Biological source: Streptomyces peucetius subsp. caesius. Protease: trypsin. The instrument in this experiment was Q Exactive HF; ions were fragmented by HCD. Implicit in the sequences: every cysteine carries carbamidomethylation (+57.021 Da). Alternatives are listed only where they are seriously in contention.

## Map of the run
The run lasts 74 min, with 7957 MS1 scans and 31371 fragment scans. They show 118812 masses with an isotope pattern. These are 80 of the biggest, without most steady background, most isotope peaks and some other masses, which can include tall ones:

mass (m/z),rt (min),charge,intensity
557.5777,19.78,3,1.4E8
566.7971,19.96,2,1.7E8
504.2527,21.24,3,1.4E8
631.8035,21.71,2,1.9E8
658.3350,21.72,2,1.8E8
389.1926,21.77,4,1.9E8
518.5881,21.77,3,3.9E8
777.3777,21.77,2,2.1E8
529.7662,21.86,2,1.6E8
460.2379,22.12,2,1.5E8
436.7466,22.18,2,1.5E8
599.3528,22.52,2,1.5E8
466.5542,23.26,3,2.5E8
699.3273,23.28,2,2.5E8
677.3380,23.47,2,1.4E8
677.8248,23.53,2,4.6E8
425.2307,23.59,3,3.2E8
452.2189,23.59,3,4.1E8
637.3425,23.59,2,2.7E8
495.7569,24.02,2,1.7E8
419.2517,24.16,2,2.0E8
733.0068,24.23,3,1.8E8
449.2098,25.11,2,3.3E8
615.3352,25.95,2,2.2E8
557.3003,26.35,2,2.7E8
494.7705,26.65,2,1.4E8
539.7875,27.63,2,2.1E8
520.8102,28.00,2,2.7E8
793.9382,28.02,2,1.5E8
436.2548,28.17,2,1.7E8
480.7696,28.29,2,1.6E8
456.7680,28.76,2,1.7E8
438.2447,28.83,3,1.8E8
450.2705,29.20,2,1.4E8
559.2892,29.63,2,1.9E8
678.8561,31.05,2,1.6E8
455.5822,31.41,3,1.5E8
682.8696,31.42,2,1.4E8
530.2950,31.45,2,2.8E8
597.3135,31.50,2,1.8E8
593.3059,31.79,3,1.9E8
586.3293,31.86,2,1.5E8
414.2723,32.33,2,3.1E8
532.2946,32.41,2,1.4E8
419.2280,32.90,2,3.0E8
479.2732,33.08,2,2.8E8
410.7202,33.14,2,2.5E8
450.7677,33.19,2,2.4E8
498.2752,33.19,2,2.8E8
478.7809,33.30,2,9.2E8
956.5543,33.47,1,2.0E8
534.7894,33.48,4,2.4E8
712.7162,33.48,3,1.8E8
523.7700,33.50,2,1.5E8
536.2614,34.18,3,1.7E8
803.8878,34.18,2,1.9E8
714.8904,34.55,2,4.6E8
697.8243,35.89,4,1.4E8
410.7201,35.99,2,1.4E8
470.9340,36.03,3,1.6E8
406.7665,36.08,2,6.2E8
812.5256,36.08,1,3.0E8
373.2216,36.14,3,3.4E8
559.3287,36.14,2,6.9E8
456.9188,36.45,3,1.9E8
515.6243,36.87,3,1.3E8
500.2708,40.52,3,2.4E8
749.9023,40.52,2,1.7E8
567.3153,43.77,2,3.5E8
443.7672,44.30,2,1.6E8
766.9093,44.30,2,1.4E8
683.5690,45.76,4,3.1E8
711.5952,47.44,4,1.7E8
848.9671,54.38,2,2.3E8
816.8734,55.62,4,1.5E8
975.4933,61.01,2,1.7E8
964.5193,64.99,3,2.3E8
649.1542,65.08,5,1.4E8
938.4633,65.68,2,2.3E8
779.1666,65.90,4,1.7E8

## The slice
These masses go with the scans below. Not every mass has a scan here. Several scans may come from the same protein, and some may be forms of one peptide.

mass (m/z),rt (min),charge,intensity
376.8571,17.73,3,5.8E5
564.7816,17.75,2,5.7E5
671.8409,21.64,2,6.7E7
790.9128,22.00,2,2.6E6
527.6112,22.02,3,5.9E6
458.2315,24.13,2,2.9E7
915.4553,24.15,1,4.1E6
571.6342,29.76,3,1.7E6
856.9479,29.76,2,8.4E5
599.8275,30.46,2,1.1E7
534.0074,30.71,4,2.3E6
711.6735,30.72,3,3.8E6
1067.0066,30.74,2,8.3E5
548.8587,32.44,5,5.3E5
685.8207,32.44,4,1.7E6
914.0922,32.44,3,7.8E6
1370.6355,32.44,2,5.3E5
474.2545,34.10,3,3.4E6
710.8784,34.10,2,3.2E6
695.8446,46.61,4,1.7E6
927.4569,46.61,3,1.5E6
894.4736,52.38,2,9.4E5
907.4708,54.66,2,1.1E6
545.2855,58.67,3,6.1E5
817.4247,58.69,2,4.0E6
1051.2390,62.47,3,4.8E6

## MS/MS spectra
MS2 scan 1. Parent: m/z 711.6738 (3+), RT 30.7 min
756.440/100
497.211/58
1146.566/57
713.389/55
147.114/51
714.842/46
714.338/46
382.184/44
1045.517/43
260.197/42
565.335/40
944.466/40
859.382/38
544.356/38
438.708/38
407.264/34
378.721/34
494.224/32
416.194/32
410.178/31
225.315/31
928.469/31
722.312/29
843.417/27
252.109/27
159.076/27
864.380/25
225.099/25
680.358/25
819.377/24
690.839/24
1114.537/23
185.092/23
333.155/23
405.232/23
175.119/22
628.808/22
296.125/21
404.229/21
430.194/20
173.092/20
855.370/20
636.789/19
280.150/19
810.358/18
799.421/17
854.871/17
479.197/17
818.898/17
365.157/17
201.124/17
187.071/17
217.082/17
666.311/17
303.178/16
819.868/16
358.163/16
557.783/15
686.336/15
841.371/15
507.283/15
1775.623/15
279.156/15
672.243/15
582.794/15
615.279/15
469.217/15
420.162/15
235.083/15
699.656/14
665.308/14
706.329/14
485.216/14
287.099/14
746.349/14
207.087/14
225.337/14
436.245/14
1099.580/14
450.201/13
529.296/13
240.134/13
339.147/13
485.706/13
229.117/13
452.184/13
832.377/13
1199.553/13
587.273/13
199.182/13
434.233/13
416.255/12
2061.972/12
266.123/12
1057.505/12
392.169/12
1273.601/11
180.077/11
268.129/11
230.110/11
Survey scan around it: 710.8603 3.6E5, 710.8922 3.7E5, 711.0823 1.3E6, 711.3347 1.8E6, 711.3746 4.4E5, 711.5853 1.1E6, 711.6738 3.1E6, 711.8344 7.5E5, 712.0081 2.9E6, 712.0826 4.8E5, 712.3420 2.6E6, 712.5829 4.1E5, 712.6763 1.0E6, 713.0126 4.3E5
Fragment annotation: y1 at 147.114; y2 at 260.197; y3 at 407.264; y5 at 565.335; y6 at 680.358; y7 at 843.417; y8 at 944.466; y9 at 1045.517; y10 at 1146.566; y15(2+) at 818.898; b2 at 159.076; b4 at 410.178; b5 at 497.211; b7 at 665.308; b7(2+) at 333.155; b8 at 722.312; b9 at 859.382; b9(2+) at 430.194; b10(2+) at 494.224; y11-18(2+) at 628.808; b4-18 at 392.169; b5-18 at 479.197; b9-18 at 841.371; b10-18(2+) at 485.216; b10-17(2+) at 485.706; b13-18(2+) at 636.789; b17-18(2+) at 854.871; b17-17(2+) at 855.370; a4 at 382.184; a5 at 469.217; internal AGH at 266.123
What it could be: {"SANHSPAGHQTTTYDSAFLK": "99%"}
Looks chimeric with: AEKELDIEGNDAEPSEGEGDPDKIQR (4+, m/z 711.08): y1 at 175.119; y2 at 303.178; y4 at 544.356; b6 at 686.336; y6 at 756.440; b7 at 799.421

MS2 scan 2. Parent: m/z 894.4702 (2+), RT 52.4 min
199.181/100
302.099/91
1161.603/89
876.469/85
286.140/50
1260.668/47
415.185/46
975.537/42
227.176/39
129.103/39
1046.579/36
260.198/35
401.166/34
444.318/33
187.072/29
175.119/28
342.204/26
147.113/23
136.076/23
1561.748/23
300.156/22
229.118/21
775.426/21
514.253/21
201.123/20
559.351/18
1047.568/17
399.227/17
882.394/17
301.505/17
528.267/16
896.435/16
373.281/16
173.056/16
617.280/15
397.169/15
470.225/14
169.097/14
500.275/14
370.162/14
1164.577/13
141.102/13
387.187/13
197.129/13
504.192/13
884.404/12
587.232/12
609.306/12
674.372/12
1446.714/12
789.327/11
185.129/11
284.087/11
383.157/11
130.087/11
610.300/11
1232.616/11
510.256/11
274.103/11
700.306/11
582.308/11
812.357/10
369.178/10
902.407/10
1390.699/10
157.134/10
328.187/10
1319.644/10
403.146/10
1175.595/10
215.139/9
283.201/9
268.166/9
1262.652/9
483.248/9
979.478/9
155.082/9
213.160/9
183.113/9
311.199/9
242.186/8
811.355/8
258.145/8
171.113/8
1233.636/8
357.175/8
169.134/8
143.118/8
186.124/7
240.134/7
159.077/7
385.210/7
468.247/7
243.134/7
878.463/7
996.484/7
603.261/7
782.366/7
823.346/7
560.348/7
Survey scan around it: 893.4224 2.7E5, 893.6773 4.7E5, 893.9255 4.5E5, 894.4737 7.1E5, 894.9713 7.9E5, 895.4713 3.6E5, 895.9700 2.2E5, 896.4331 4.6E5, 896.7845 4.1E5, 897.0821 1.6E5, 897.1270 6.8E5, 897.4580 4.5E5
Fragment annotation: y1 at 147.113; y2 at 260.198; y3 at 373.281; y4 at 444.318; y5 at 559.351; y6 at 674.372; y7 at 775.426; y8 at 876.469; y9 at 975.537; y10 at 1046.579; y11 at 1161.603; y12 at 1260.668; y14 at 1446.714; y15 at 1561.748; b2 at 227.176; b3 at 342.204; b4 at 399.227; b5 at 528.267; y1-18 at 129.103; y1-17 at 130.087; y2-18 at 242.186; b5-18 at 510.256; a2 at 199.181; a5 at 500.275; internal DGE-18 at 284.087; internal LDG at 286.140; internal DAI at 300.156; internal DGE at 302.099; internal VDAV at 385.210; internal DAVT at 387.187; internal DGEV at 401.166; internal TDDA at 403.146; internal LDGE at 415.185
What it could be: {"LLDGEVDAVTTDDAILK": "99%"}

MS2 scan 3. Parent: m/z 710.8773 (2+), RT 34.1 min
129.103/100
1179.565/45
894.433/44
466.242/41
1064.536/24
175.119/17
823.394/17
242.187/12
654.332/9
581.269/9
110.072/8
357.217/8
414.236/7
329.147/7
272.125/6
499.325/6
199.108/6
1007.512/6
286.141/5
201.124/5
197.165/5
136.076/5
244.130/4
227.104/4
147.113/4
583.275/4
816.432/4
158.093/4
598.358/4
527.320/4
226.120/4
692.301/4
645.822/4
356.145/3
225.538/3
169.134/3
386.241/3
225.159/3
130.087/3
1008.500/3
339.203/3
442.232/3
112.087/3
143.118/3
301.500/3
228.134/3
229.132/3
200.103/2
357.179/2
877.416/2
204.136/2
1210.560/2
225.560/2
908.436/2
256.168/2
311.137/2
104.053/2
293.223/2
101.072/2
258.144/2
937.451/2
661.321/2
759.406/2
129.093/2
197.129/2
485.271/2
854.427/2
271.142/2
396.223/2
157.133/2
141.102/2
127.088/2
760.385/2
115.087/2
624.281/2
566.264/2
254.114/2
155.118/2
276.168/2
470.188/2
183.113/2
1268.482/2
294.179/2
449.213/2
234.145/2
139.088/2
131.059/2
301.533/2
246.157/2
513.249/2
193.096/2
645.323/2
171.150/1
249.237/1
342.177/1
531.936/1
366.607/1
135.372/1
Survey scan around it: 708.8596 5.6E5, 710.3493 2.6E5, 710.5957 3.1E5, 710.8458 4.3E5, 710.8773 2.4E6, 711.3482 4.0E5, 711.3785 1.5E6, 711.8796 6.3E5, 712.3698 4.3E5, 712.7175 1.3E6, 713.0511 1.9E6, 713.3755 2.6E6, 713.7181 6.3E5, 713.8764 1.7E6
Fragment annotation: y1 at 175.119; y2 at 246.157; y4 at 466.242; y5 at 581.269; y7 at 823.394; y8 at 894.433; y9 at 1007.512; y10 at 1064.536; y11 at 1179.565; y12(2+) at 654.332; b2 at 242.187; b3 at 357.217; b4 at 414.236; b5 at 527.320; b6 at 598.358; y1-17 at 158.093; y2-17 at 229.132; y4-17 at 449.213; y6-18 at 692.301; y8-17 at 877.416; y12-18(2+) at 645.323; y12-17(2+) at 645.822; b2-17 at 225.159; b3-18 at 339.203; b4-18 at 396.223; a4 at 386.241; a5 at 499.325; internal KD at 244.130; internal DGI at 286.141; internal DGIA at 357.179; Imm-R-17 at 112.087; Imm-Y at 136.076
What it could be: {"LKDGIALEDGYAR": "99%"}

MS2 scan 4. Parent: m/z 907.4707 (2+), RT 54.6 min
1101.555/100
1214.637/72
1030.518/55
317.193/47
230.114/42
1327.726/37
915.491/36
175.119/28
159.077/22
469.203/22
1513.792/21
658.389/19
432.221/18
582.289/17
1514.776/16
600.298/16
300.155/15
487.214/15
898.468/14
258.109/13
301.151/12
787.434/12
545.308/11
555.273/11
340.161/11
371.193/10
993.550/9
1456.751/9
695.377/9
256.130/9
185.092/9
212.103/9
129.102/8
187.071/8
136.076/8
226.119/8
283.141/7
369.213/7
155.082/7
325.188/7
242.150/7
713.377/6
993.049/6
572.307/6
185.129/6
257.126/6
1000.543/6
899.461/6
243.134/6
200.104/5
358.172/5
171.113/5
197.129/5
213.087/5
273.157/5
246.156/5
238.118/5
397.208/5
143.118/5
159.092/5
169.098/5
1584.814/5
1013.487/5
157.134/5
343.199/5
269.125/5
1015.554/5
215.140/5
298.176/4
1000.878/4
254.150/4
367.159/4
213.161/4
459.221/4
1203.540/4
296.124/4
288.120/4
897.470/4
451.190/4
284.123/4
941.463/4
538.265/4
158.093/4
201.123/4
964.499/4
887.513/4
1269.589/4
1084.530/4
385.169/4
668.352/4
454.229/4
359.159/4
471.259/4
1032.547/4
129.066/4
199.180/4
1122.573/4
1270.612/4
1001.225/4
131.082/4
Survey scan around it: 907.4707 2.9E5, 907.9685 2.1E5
Fragment annotation: y1 at 175.119; y2 at 246.156; y3 at 317.193; y4 at 432.221; y5 at 545.308; y6 at 658.389; y7 at 787.434; y8 at 915.491; y9 at 1030.518; y10 at 1101.555; y11 at 1214.637; y12 at 1327.726; y14 at 1513.792; y15 at 1584.814; b2 at 159.077; b3 at 230.114; b4 at 301.151; b5 at 358.172; b6 at 487.214; b7 at 600.298; b8 at 713.377; y1-17 at 158.093; y9-17 at 1013.487; y10-17 at 1084.530; b3-18 at 212.103; b4-18 at 283.141; b5-18 at 340.161; b6-18 at 469.203; b7-18 at 582.289; b8-18 at 695.377; a2 at 131.082; a4 at 273.157; a6 at 459.221; a7 at 572.307; precursor-18(2+) at 898.468; internal GA at 129.066; internal LA-28 at 157.134; internal LA at 185.129; internal GE at 187.071; internal GAA at 200.104; internal EL-28 at 215.140; internal EL at 243.134; internal GAAG at 257.126; internal QE at 258.109; internal GEL at 300.155; internal QEL at 371.193
What it could be: {"TGAAGELLADQELLDAAR": "99%"}

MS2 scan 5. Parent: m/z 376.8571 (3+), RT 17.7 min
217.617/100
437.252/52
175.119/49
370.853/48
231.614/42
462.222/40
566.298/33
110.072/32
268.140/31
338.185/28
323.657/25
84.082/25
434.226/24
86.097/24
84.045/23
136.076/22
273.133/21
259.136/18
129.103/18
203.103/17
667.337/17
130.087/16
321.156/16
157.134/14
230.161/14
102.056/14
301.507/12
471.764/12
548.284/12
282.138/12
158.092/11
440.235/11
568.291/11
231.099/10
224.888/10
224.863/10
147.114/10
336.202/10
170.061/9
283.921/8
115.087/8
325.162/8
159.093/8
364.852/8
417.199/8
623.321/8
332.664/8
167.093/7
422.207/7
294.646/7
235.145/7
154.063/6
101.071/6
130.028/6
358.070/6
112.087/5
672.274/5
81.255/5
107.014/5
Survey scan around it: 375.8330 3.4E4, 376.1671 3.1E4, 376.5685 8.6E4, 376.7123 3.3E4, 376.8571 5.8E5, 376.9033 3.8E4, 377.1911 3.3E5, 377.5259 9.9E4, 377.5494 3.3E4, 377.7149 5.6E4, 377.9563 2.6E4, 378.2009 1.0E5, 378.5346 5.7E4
Fragment annotation: y1 at 175.119; y2 at 338.185; y3 at 437.252; y4 at 566.298; y5 at 667.337; b2 at 268.140; b3 at 325.162; b4 at 462.222; b4(2+) at 231.614; b5(2+) at 282.138; y1-17 at 158.092; y2-17 at 321.156; y4-18 at 548.284; y7-18(2+) at 422.207; b5-18(2+) at 273.133; a1 at 84.045; a4 at 434.226; precursor-18(3+) at 370.853; internal TE-28 at 203.103; internal TE at 231.099; Imm-Q at 101.071; Imm-E at 102.056; Imm-H at 110.072; Imm-R-17 at 112.087; Imm-Y at 136.076
What it could be: {"[Gln->pyro-Glu]-QRGHTEVYR": "99%"}

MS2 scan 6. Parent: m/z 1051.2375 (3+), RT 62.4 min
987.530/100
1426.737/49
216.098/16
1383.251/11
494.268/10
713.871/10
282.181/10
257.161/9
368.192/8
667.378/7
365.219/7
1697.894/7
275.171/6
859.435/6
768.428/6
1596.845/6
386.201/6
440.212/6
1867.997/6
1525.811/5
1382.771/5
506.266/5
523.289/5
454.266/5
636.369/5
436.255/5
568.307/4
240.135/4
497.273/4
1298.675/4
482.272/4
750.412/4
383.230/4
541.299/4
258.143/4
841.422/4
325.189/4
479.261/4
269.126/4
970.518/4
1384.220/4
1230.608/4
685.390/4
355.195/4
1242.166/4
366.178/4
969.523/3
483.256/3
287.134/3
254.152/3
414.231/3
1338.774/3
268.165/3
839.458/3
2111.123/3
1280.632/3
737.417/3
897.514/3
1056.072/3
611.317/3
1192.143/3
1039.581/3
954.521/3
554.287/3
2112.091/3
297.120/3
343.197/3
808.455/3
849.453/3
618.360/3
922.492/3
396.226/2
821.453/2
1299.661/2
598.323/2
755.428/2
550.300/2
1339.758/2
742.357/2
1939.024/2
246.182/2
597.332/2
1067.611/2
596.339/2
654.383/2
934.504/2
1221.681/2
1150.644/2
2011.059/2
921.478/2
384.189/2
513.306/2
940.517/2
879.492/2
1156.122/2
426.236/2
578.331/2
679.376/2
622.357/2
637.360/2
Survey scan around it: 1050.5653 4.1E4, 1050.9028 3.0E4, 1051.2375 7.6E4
Fragment annotation: -
What it could be: unidentified

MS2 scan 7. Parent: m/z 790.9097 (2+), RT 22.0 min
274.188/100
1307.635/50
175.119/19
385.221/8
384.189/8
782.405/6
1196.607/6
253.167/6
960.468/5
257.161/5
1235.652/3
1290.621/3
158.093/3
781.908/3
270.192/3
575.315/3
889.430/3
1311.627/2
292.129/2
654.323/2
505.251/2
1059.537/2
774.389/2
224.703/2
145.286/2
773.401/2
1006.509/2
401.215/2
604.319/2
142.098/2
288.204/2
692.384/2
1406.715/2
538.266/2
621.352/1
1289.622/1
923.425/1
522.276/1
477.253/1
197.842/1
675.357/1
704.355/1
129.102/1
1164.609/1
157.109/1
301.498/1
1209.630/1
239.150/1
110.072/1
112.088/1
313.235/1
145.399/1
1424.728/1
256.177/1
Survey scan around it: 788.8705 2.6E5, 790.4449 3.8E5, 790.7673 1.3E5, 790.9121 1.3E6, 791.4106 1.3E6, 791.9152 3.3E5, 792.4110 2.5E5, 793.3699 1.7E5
Fragment annotation: y1 at 175.119; y2 at 274.188; y5 at 575.315; y6 at 704.355; y8 at 889.430; y9 at 960.468; y10 at 1059.537; y11 at 1196.607; y12 at 1311.627; b2 at 270.192; b3 at 385.221; b4 at 522.276; b5 at 621.352; b6 at 692.384; b9 at 1006.509; b12 at 1307.635; b12(2+) at 654.323; b13 at 1406.715; y1-18 at 157.109; y1-17 at 158.093; y2-18 at 256.177; y2-17 at 257.161; b2-17 at 253.167; b4-17 at 505.251; b5-17 at 604.319; b6-17 at 675.357; b10-18(2+) at 538.266; b12-18 at 1289.622; b12-17 at 1290.621; precursor-18(2+) at 781.908; precursor-17(2+) at 782.405; Imm-H at 110.072; Imm-R-17 at 112.088
What it could be: {"LRDHVAGQESVDVR": "99%"}

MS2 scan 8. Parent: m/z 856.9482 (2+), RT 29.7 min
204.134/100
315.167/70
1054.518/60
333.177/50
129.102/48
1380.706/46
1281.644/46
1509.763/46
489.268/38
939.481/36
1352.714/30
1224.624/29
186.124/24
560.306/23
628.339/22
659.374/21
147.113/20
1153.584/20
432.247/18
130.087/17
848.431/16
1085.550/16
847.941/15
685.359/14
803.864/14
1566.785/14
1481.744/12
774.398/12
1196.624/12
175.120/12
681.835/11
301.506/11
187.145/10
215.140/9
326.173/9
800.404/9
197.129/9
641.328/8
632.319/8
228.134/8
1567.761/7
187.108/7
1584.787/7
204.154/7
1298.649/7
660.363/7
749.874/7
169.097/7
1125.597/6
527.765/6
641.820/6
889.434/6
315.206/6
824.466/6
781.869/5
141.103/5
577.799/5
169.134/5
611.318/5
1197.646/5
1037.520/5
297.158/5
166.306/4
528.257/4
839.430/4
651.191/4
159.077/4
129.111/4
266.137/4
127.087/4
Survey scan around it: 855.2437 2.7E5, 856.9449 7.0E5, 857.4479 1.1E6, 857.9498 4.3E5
Fragment annotation: y1 at 147.113; y2 at 204.134; y3 at 333.177; y4 at 432.247; y5 at 489.268; y6 at 560.306; y7 at 659.374; y8 at 774.398; y9 at 889.434; y11 at 1085.550; y13 at 1298.649; y14(2+) at 685.359; y15(2+) at 749.874; y16(2+) at 800.404; b2 at 215.140; b6 at 628.339; b8 at 824.466; b9 at 939.481; b10 at 1054.518; b10(2+) at 527.765; b11 at 1153.584; b12 at 1224.624; b13 at 1281.644; b13(2+) at 641.328; b14 at 1380.706; b15 at 1509.763; b16 at 1566.785; y1-18 at 129.102; y1-17 at 130.087; y2-18 at 186.124; y2-17 at 187.108; y3-18 at 315.167; y15-17 at 1481.744; b2-18 at 197.129; b3-18 at 326.173; b6-17 at 611.318; b13-18(2+) at 632.319; a2 at 187.145; a11 at 1125.597; a12 at 1196.624; a14 at 1352.714; precursor-18(2+) at 847.941; precursor-17(2+) at 848.431; internal VAG at 228.134
What it could be: {"LTEAGRPVDDVAGVEGK": "99%"}

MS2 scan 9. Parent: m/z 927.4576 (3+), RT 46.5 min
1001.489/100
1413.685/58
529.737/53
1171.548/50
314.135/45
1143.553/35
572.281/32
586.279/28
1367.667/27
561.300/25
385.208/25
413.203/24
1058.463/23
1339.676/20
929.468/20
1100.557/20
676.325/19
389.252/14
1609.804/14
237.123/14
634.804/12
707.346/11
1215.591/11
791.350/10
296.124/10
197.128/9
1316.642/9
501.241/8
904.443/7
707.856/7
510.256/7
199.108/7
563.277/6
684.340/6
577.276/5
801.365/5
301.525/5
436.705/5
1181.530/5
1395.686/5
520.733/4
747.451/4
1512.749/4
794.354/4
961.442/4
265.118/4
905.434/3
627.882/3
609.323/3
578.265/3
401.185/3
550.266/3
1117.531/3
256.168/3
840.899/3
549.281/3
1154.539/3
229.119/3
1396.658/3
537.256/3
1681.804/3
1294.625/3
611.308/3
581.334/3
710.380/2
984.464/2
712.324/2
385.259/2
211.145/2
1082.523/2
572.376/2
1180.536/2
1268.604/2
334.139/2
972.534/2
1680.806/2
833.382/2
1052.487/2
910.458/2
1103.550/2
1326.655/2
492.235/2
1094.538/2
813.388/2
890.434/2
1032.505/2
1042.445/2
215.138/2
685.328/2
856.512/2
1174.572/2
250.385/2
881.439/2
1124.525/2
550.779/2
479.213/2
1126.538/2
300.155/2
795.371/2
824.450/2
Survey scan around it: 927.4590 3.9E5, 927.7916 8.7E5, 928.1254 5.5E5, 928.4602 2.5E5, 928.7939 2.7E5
Fragment annotation: y3 at 389.252; y5 at 561.300; y6 at 676.325; y7 at 791.350; y8 at 904.443; y9 at 1001.489; y9(2+) at 501.241; y10 at 1100.557; y10(2+) at 550.779; y11 at 1215.591; y12 at 1316.642; y13 at 1413.685; y13(2+) at 707.346; y14 at 1512.749; y15 at 1609.804; b2 at 265.118; b5 at 549.281; b7 at 801.365; b7(2+) at 401.185; b8(2+) at 436.705; b10 at 1058.463; b10(2+) at 529.737; b11 at 1171.548; b11(2+) at 586.279; b12 at 1268.604; b12(2+) at 634.804; b13 at 1367.667; b13(2+) at 684.340; b16 at 1680.806; b16(2+) at 840.899; b17(2+) at 890.434; y9-17 at 984.464; y13-18 at 1395.686; y13-17 at 1396.658; b10-18(2+) at 520.733; b11-18(2+) at 577.276; b17-18(2+) at 881.439; b25-18(2+) at 1294.625; a2 at 237.123; a11 at 1143.553; a13 at 1339.676; internal PV at 197.128; internal PT at 199.108; internal IP at 211.145; internal TI at 215.138; internal LD at 229.119; internal PTD-18 at 296.124; internal EGI at 300.155; internal PTD at 314.135; internal VPTD at 413.203; internal PVPTD at 510.256; internal PVPTDV at 609.323; b16 13C at 1681.804
What it could be: {"TYAGRHDAEGIPVPTDVPLDDGDTIR": "98%"}

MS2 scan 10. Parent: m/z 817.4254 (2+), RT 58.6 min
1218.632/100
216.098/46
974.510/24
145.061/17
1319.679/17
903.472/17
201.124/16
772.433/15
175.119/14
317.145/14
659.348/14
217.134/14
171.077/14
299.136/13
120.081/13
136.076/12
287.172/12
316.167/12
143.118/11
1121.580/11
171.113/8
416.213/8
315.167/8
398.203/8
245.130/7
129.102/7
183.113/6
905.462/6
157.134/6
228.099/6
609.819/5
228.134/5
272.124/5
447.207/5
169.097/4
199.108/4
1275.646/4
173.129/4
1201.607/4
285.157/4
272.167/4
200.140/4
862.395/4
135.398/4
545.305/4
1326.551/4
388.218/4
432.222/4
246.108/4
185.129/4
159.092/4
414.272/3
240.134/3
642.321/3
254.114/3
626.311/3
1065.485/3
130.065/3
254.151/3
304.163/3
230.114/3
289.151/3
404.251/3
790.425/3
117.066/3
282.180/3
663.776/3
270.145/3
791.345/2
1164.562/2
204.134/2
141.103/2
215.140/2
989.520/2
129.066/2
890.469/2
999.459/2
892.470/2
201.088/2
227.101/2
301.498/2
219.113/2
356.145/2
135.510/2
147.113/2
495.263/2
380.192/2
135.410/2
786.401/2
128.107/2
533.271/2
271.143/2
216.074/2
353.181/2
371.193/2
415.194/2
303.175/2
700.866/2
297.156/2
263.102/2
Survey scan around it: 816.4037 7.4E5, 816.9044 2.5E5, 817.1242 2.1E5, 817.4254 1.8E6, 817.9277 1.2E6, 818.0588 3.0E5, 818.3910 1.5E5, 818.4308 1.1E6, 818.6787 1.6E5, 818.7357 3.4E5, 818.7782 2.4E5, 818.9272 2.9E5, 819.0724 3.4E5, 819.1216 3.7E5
Fragment annotation: y1 at 175.119; y2 at 304.163; y3 at 432.222; y4 at 545.305; y5 at 659.348; y6 at 772.433; y7 at 903.472; y8 at 974.510; y9 at 1121.580; y10 at 1218.632; y10(2+) at 609.819; y11 at 1319.679; b2 at 145.061; b3 at 216.098; b4 at 315.167; b5 at 416.213; y3-17 at 415.194; y10-17 at 1201.607; y12-18(2+) at 700.866; b4-18 at 297.156; b5-18 at 398.203; b7-18 at 642.321; a2 at 117.066; a4 at 287.172; a5 at 388.218; internal GA at 129.066; internal AV-28 at 143.118; internal AV at 171.113; internal VT-28 at 173.129; internal VT-18 at 183.113; internal TP at 199.108; internal IN-28 at 200.140; internal VT at 201.124; internal PF-28 at 217.134; internal FA at 219.113; internal IN at 228.134; internal PF at 245.130; internal PFA at 316.167; internal LQE-18 at 353.181; internal LQE at 371.193; internal PFAM at 447.207; Imm-F at 120.081
What it could be: {"SGAVTPFAMINLQER": "99%"}

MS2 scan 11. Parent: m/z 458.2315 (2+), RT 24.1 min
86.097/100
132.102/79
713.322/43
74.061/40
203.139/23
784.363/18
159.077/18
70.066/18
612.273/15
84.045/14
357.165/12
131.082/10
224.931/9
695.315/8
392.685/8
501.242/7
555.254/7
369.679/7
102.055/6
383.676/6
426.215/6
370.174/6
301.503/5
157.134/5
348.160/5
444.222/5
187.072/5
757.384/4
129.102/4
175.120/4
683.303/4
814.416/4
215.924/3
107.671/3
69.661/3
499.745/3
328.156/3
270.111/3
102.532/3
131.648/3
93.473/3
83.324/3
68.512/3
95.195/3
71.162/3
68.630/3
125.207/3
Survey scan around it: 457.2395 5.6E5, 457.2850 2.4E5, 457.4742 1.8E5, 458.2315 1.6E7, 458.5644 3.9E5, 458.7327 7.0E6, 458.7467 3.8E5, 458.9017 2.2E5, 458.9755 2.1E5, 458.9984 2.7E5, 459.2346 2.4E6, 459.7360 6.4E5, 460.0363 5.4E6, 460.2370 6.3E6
Fragment annotation: y1 at 132.102; y2 at 203.139; y7 at 757.384; b2 at 159.077; b4 at 444.222; b5 at 501.242; b7 at 713.322; b7(2+) at 357.165; b8 at 784.363; b8(2+) at 392.685; b3-18 at 270.111; b4-18 at 426.215; b7-18 at 695.315; b7-18(2+) at 348.160; b8-18(2+) at 383.676; a1 at 74.061; a2 at 131.082; internal GE at 187.072; Imm-P at 70.066; Imm-E-18 at 84.045; Imm-L/I at 86.097; Imm-E at 102.055
What it could be: {"TGERGPDAL": "99%"}

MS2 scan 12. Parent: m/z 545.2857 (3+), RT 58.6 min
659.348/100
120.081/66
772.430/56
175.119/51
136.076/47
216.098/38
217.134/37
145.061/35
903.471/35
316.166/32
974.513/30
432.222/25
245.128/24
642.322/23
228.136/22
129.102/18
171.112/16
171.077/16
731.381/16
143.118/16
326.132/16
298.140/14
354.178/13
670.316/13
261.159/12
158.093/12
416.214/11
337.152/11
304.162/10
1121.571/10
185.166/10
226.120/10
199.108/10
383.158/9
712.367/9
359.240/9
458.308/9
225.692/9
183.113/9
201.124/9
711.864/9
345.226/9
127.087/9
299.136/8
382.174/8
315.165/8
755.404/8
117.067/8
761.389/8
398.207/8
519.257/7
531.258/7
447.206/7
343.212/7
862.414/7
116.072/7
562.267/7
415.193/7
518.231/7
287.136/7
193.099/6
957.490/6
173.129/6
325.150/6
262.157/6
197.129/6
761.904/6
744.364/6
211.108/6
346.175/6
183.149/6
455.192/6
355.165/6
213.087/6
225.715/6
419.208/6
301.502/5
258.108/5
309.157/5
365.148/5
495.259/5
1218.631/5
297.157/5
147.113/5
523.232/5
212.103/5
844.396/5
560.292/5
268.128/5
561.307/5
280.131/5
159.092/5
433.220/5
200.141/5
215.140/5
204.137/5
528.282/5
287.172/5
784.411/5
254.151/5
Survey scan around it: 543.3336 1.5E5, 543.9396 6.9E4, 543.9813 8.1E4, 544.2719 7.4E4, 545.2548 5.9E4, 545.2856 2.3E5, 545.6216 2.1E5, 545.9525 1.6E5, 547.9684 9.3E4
Same neutral mass as scan 10, at another charge and at about the same time. The peaks in common include that scan's y2, y3, y5, y6, y7, y8, y9 and y10.
Fragment annotation: y1 at 175.119; y2 at 304.162; y3 at 432.222; y5 at 659.348; y6 at 772.430; y7 at 903.471; y8 at 974.513; y9 at 1121.571; y10 at 1218.631; b2 at 145.061; b3 at 216.098; b4 at 315.165; b5 at 416.214; b8 at 731.381; b9 at 862.414; y1-17 at 158.093; y2-17 at 287.136; y3-17 at 415.193; y4-17 at 528.282; y6-17 at 755.404; b4-18 at 297.157; b5-18 at 398.207; b6-18 at 495.259; b7-18 at 642.322; b9-18 at 844.396; b10-18 at 957.490; a2 at 117.067; a4 at 287.172; internal AV-28 at 143.118; internal AV at 171.112; internal VT-28 at 173.129; internal VT-18 at 183.113; internal TP at 199.108; internal IN-28 at 200.141; internal VT at 201.124; internal PF-28 at 217.134; internal IN at 228.136; internal PF at 245.128; internal QE at 258.108; internal PFA at 316.166; internal TPF at 346.175; internal PFAM at 447.206; internal PFAMI at 560.292; Imm-F at 120.081
What it could be: {"SGAVTPFAMINLQER": "99%"}

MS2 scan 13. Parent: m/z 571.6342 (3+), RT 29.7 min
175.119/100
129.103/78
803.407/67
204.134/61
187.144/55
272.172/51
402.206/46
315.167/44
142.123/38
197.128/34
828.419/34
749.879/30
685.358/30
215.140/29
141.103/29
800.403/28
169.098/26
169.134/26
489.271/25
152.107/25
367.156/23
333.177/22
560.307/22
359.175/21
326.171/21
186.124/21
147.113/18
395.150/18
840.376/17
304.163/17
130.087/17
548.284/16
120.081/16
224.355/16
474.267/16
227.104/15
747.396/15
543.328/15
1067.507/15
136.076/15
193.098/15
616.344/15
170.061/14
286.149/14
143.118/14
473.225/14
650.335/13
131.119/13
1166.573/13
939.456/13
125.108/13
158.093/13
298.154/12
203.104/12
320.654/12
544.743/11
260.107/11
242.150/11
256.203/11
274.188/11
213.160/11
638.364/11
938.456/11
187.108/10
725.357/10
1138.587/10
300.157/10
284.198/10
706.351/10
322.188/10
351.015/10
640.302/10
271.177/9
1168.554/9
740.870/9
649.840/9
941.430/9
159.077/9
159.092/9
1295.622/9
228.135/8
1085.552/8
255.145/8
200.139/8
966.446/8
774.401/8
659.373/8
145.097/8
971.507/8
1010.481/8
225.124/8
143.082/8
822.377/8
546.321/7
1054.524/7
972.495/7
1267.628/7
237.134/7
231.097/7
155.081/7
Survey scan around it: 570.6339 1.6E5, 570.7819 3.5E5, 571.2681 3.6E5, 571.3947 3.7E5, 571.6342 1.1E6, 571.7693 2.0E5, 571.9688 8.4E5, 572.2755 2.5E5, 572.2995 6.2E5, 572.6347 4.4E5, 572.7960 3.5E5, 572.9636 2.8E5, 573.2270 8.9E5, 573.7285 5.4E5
Same neutral mass as scan 8, at another charge and at about the same time. The peaks in common include that scan's y5, y6, y7, y8, y11, y14(2+), y15(2+) and y16(2+).
Fragment annotation: y1 at 147.113; y2 at 204.134; y3 at 333.177; y5 at 489.271; y6 at 560.307; y7 at 659.373; y8 at 774.401; y11 at 1085.552; y13(2+) at 649.840; y14(2+) at 685.358; y15(2+) at 749.879; y16(2+) at 800.403; b2 at 215.140; b10 at 1054.524; y1-18 at 129.103; y1-17 at 130.087; y2-18 at 186.124; y2-17 at 187.108; y3-18 at 315.167; y15-18(2+) at 740.870; b2-18 at 197.128; b3-18 at 326.171; a2 at 187.144; internal VAG at 228.135
What it could be: {"LTEAGRPVDDVAGVEGK": "99%"}

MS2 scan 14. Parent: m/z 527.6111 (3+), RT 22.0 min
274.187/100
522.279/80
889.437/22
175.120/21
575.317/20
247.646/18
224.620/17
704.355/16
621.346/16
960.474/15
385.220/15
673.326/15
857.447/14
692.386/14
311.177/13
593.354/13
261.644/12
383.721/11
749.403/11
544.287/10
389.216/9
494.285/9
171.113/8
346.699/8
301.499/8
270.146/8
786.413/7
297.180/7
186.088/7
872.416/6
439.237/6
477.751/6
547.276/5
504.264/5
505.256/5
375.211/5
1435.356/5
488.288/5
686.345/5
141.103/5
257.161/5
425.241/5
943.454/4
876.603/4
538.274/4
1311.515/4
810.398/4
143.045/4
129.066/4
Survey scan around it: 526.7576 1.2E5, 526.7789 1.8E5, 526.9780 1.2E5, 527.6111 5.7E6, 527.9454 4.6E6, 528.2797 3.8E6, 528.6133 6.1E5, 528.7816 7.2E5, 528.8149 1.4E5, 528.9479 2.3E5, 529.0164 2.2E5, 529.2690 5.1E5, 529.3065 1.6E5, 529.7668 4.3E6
Same neutral mass as scan 7, at another charge and at about the same time. Recurring here: that scan's b5, b6, y1, y2, y5, y6, y8 and y9.
Fragment annotation: y1 at 175.120; y2 at 274.187; y3 at 389.216; y4 at 488.288; y5 at 575.317; y6 at 704.355; y8 at 889.437; y9 at 960.474; b3 at 385.220; b4 at 522.279; b4(2+) at 261.644; b5 at 621.346; b5(2+) at 311.177; b6 at 692.386; b6(2+) at 346.699; b7 at 749.403; b7(2+) at 375.211; b8(2+) at 439.237; b10(2+) at 547.276; y2-17 at 257.161; y6-18 at 686.345; y8-17 at 872.416; y9-17 at 943.454; b4-18 at 504.264; b4-17 at 505.256; b10-18(2+) at 538.274; a4 at 494.285; a5 at 593.354; internal AG at 129.066; internal VA at 171.113; internal GQ at 186.088
What it could be: {"LRDHVAGQESVDVR": "99%"}

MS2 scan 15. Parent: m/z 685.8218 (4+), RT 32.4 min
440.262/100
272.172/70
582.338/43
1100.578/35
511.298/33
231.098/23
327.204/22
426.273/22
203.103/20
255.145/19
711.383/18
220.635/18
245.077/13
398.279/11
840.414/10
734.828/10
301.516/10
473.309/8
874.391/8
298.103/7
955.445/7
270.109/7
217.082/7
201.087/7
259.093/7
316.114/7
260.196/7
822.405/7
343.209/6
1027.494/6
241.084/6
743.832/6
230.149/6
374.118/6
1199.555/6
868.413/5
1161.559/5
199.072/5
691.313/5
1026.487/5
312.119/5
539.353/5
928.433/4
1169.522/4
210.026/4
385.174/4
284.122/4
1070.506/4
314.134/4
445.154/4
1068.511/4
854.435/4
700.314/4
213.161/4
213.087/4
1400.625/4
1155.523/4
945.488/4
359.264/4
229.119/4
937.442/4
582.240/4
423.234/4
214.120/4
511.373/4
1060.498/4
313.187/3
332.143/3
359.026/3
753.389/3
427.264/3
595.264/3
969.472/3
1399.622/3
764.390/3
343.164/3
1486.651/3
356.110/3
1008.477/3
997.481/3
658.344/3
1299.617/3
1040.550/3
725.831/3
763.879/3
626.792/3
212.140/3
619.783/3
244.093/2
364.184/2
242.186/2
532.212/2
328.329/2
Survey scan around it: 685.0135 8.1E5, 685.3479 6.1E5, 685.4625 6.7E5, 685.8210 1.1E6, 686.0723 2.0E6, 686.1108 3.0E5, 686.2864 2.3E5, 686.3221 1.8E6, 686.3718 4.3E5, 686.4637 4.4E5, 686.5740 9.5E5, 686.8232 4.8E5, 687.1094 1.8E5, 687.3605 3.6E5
Fragment annotation: y2 at 272.172; y3 at 343.209; y4 at 440.262; y4(2+) at 220.635; y5 at 511.298; y6 at 582.338; y7 at 711.383; y8 at 840.414; y9 at 955.445; y10 at 1026.487; y11 at 1155.523; y22(2+) at 1169.522; b2 at 231.098; b3 at 332.143; b8 at 874.391; b10 at 1070.506; b11 at 1199.555; b13 at 1399.622; b13(2+) at 700.314; b14 at 1486.651; b14(2+) at 743.832; y2-17 at 255.145; y4-17 at 423.234; y8-18 at 822.405; y9-18 at 937.442; y10-18 at 1008.477; b2-18 at 213.087; b3-18 at 314.134; b4-18 at 385.174; b12-18(2+) at 626.792; b13-18(2+) at 691.313; b14-18(2+) at 734.828; a2 at 203.103; internal ES-18 at 199.072; internal AE at 201.087; internal ES at 217.082; internal VE at 229.119; internal EE-18 at 241.084; internal ED at 245.077; internal EE at 259.093; internal AED-18 at 298.103; internal AED at 316.114; internal DEE-18 at 356.110; internal DEE at 374.118; internal EADE at 445.154; y10 13C at 1027.494; b13 13C at 1400.625
What it could be: {"TETAEDARPVEAESVEADEEAAPAPR": "99%"}

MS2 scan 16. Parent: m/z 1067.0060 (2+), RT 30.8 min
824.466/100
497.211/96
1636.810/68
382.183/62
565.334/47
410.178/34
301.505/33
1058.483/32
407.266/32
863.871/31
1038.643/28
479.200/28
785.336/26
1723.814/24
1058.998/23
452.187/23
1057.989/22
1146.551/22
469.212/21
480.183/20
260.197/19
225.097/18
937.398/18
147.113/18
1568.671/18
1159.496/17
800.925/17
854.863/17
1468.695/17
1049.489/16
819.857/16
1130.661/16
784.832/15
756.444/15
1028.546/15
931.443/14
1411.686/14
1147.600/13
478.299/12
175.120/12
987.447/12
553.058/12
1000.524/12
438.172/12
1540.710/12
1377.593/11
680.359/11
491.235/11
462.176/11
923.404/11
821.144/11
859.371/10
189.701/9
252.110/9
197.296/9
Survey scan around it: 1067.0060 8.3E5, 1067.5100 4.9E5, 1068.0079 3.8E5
The same neutral mass as scan 1, in a different charge state and at about the same time. Shared peaks include scan 1's b5, b9, y1, y2, y3, y5, y6 and y10.
Fragment annotation: y1 at 147.113; y2 at 260.197; y3 at 407.266; y4 at 478.299; y5 at 565.334; y6 at 680.359; y10 at 1146.551; y12 at 1411.686; y13 at 1468.695; y15 at 1636.810; y16 at 1723.814; b4 at 410.178; b5 at 497.211; b9 at 859.371; b10 at 987.447; b15 at 1568.671; b15(2+) at 784.832; b17(2+) at 863.871; b18(2+) at 937.398; b5-18 at 479.200; b5-17 at 480.183; b17-18(2+) at 854.863; a4 at 382.183; a5 at 469.212; precursor-18(2+) at 1057.989; precursor-17(2+) at 1058.483; internal HS at 225.097; internal NH at 252.110; internal PAGHQ at 491.235; b15(2+) 13C at 785.336
What it could be: {"SANHSPAGHQTTTYDSAFLK": "99%"}

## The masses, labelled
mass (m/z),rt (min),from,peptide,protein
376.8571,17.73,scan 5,[Gln->pyro-Glu]-QRGHTEVYR,Nitrogen regulatory protein P-II (A0ABY6ICD7)
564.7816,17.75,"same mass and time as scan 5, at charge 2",[Gln->pyro-Glu]-QRGHTEVYR,Nitrogen regulatory protein P-II (A0ABY6ICD7)
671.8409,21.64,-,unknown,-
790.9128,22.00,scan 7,LRDHVAGQESVDVR,-
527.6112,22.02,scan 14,LRDHVAGQESVDVR,-
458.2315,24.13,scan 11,TGERGPDAL,Nitrogen regulatory protein P-II (A0ABY6ICD7)
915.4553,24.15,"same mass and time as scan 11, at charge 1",TGERGPDAL,Nitrogen regulatory protein P-II (A0ABY6ICD7)
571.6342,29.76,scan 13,LTEAGRPVDDVAGVEGK,-
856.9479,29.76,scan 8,LTEAGRPVDDVAGVEGK,-
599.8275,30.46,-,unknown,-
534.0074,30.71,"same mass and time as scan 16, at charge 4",SANHSPAGHQTTTYDSAFLK,-
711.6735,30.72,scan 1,SANHSPAGHQTTTYDSAFLK,-
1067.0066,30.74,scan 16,SANHSPAGHQTTTYDSAFLK,-
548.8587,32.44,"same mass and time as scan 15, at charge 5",TETAEDARPVEAESVEADEEAAPAPR,-
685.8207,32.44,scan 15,TETAEDARPVEAESVEADEEAAPAPR,-
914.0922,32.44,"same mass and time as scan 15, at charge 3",TETAEDARPVEAESVEADEEAAPAPR,-
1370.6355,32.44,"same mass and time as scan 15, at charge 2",TETAEDARPVEAESVEADEEAAPAPR,-
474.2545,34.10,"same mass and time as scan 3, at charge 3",LKDGIALEDGYAR,-
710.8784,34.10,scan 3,LKDGIALEDGYAR,-
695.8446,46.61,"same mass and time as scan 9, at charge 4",TYAGRHDAEGIPVPTDVPLDDGDTIR,-
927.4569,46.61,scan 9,TYAGRHDAEGIPVPTDVPLDDGDTIR,-
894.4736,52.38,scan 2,LLDGEVDAVTTDDAILK,-
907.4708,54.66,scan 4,TGAAGELLADQELLDAAR,-
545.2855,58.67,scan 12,SGAVTPFAMINLQER,-
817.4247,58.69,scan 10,SGAVTPFAMINLQER,-
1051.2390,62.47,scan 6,unknown,-

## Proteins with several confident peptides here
- Scans 5 and 11: 2 peptides of Nitrogen regulatory protein P-II (OGH68_26505, A0ABY6ICD7). These scans cover residues 39-47 and 104-112 of its 112 residues.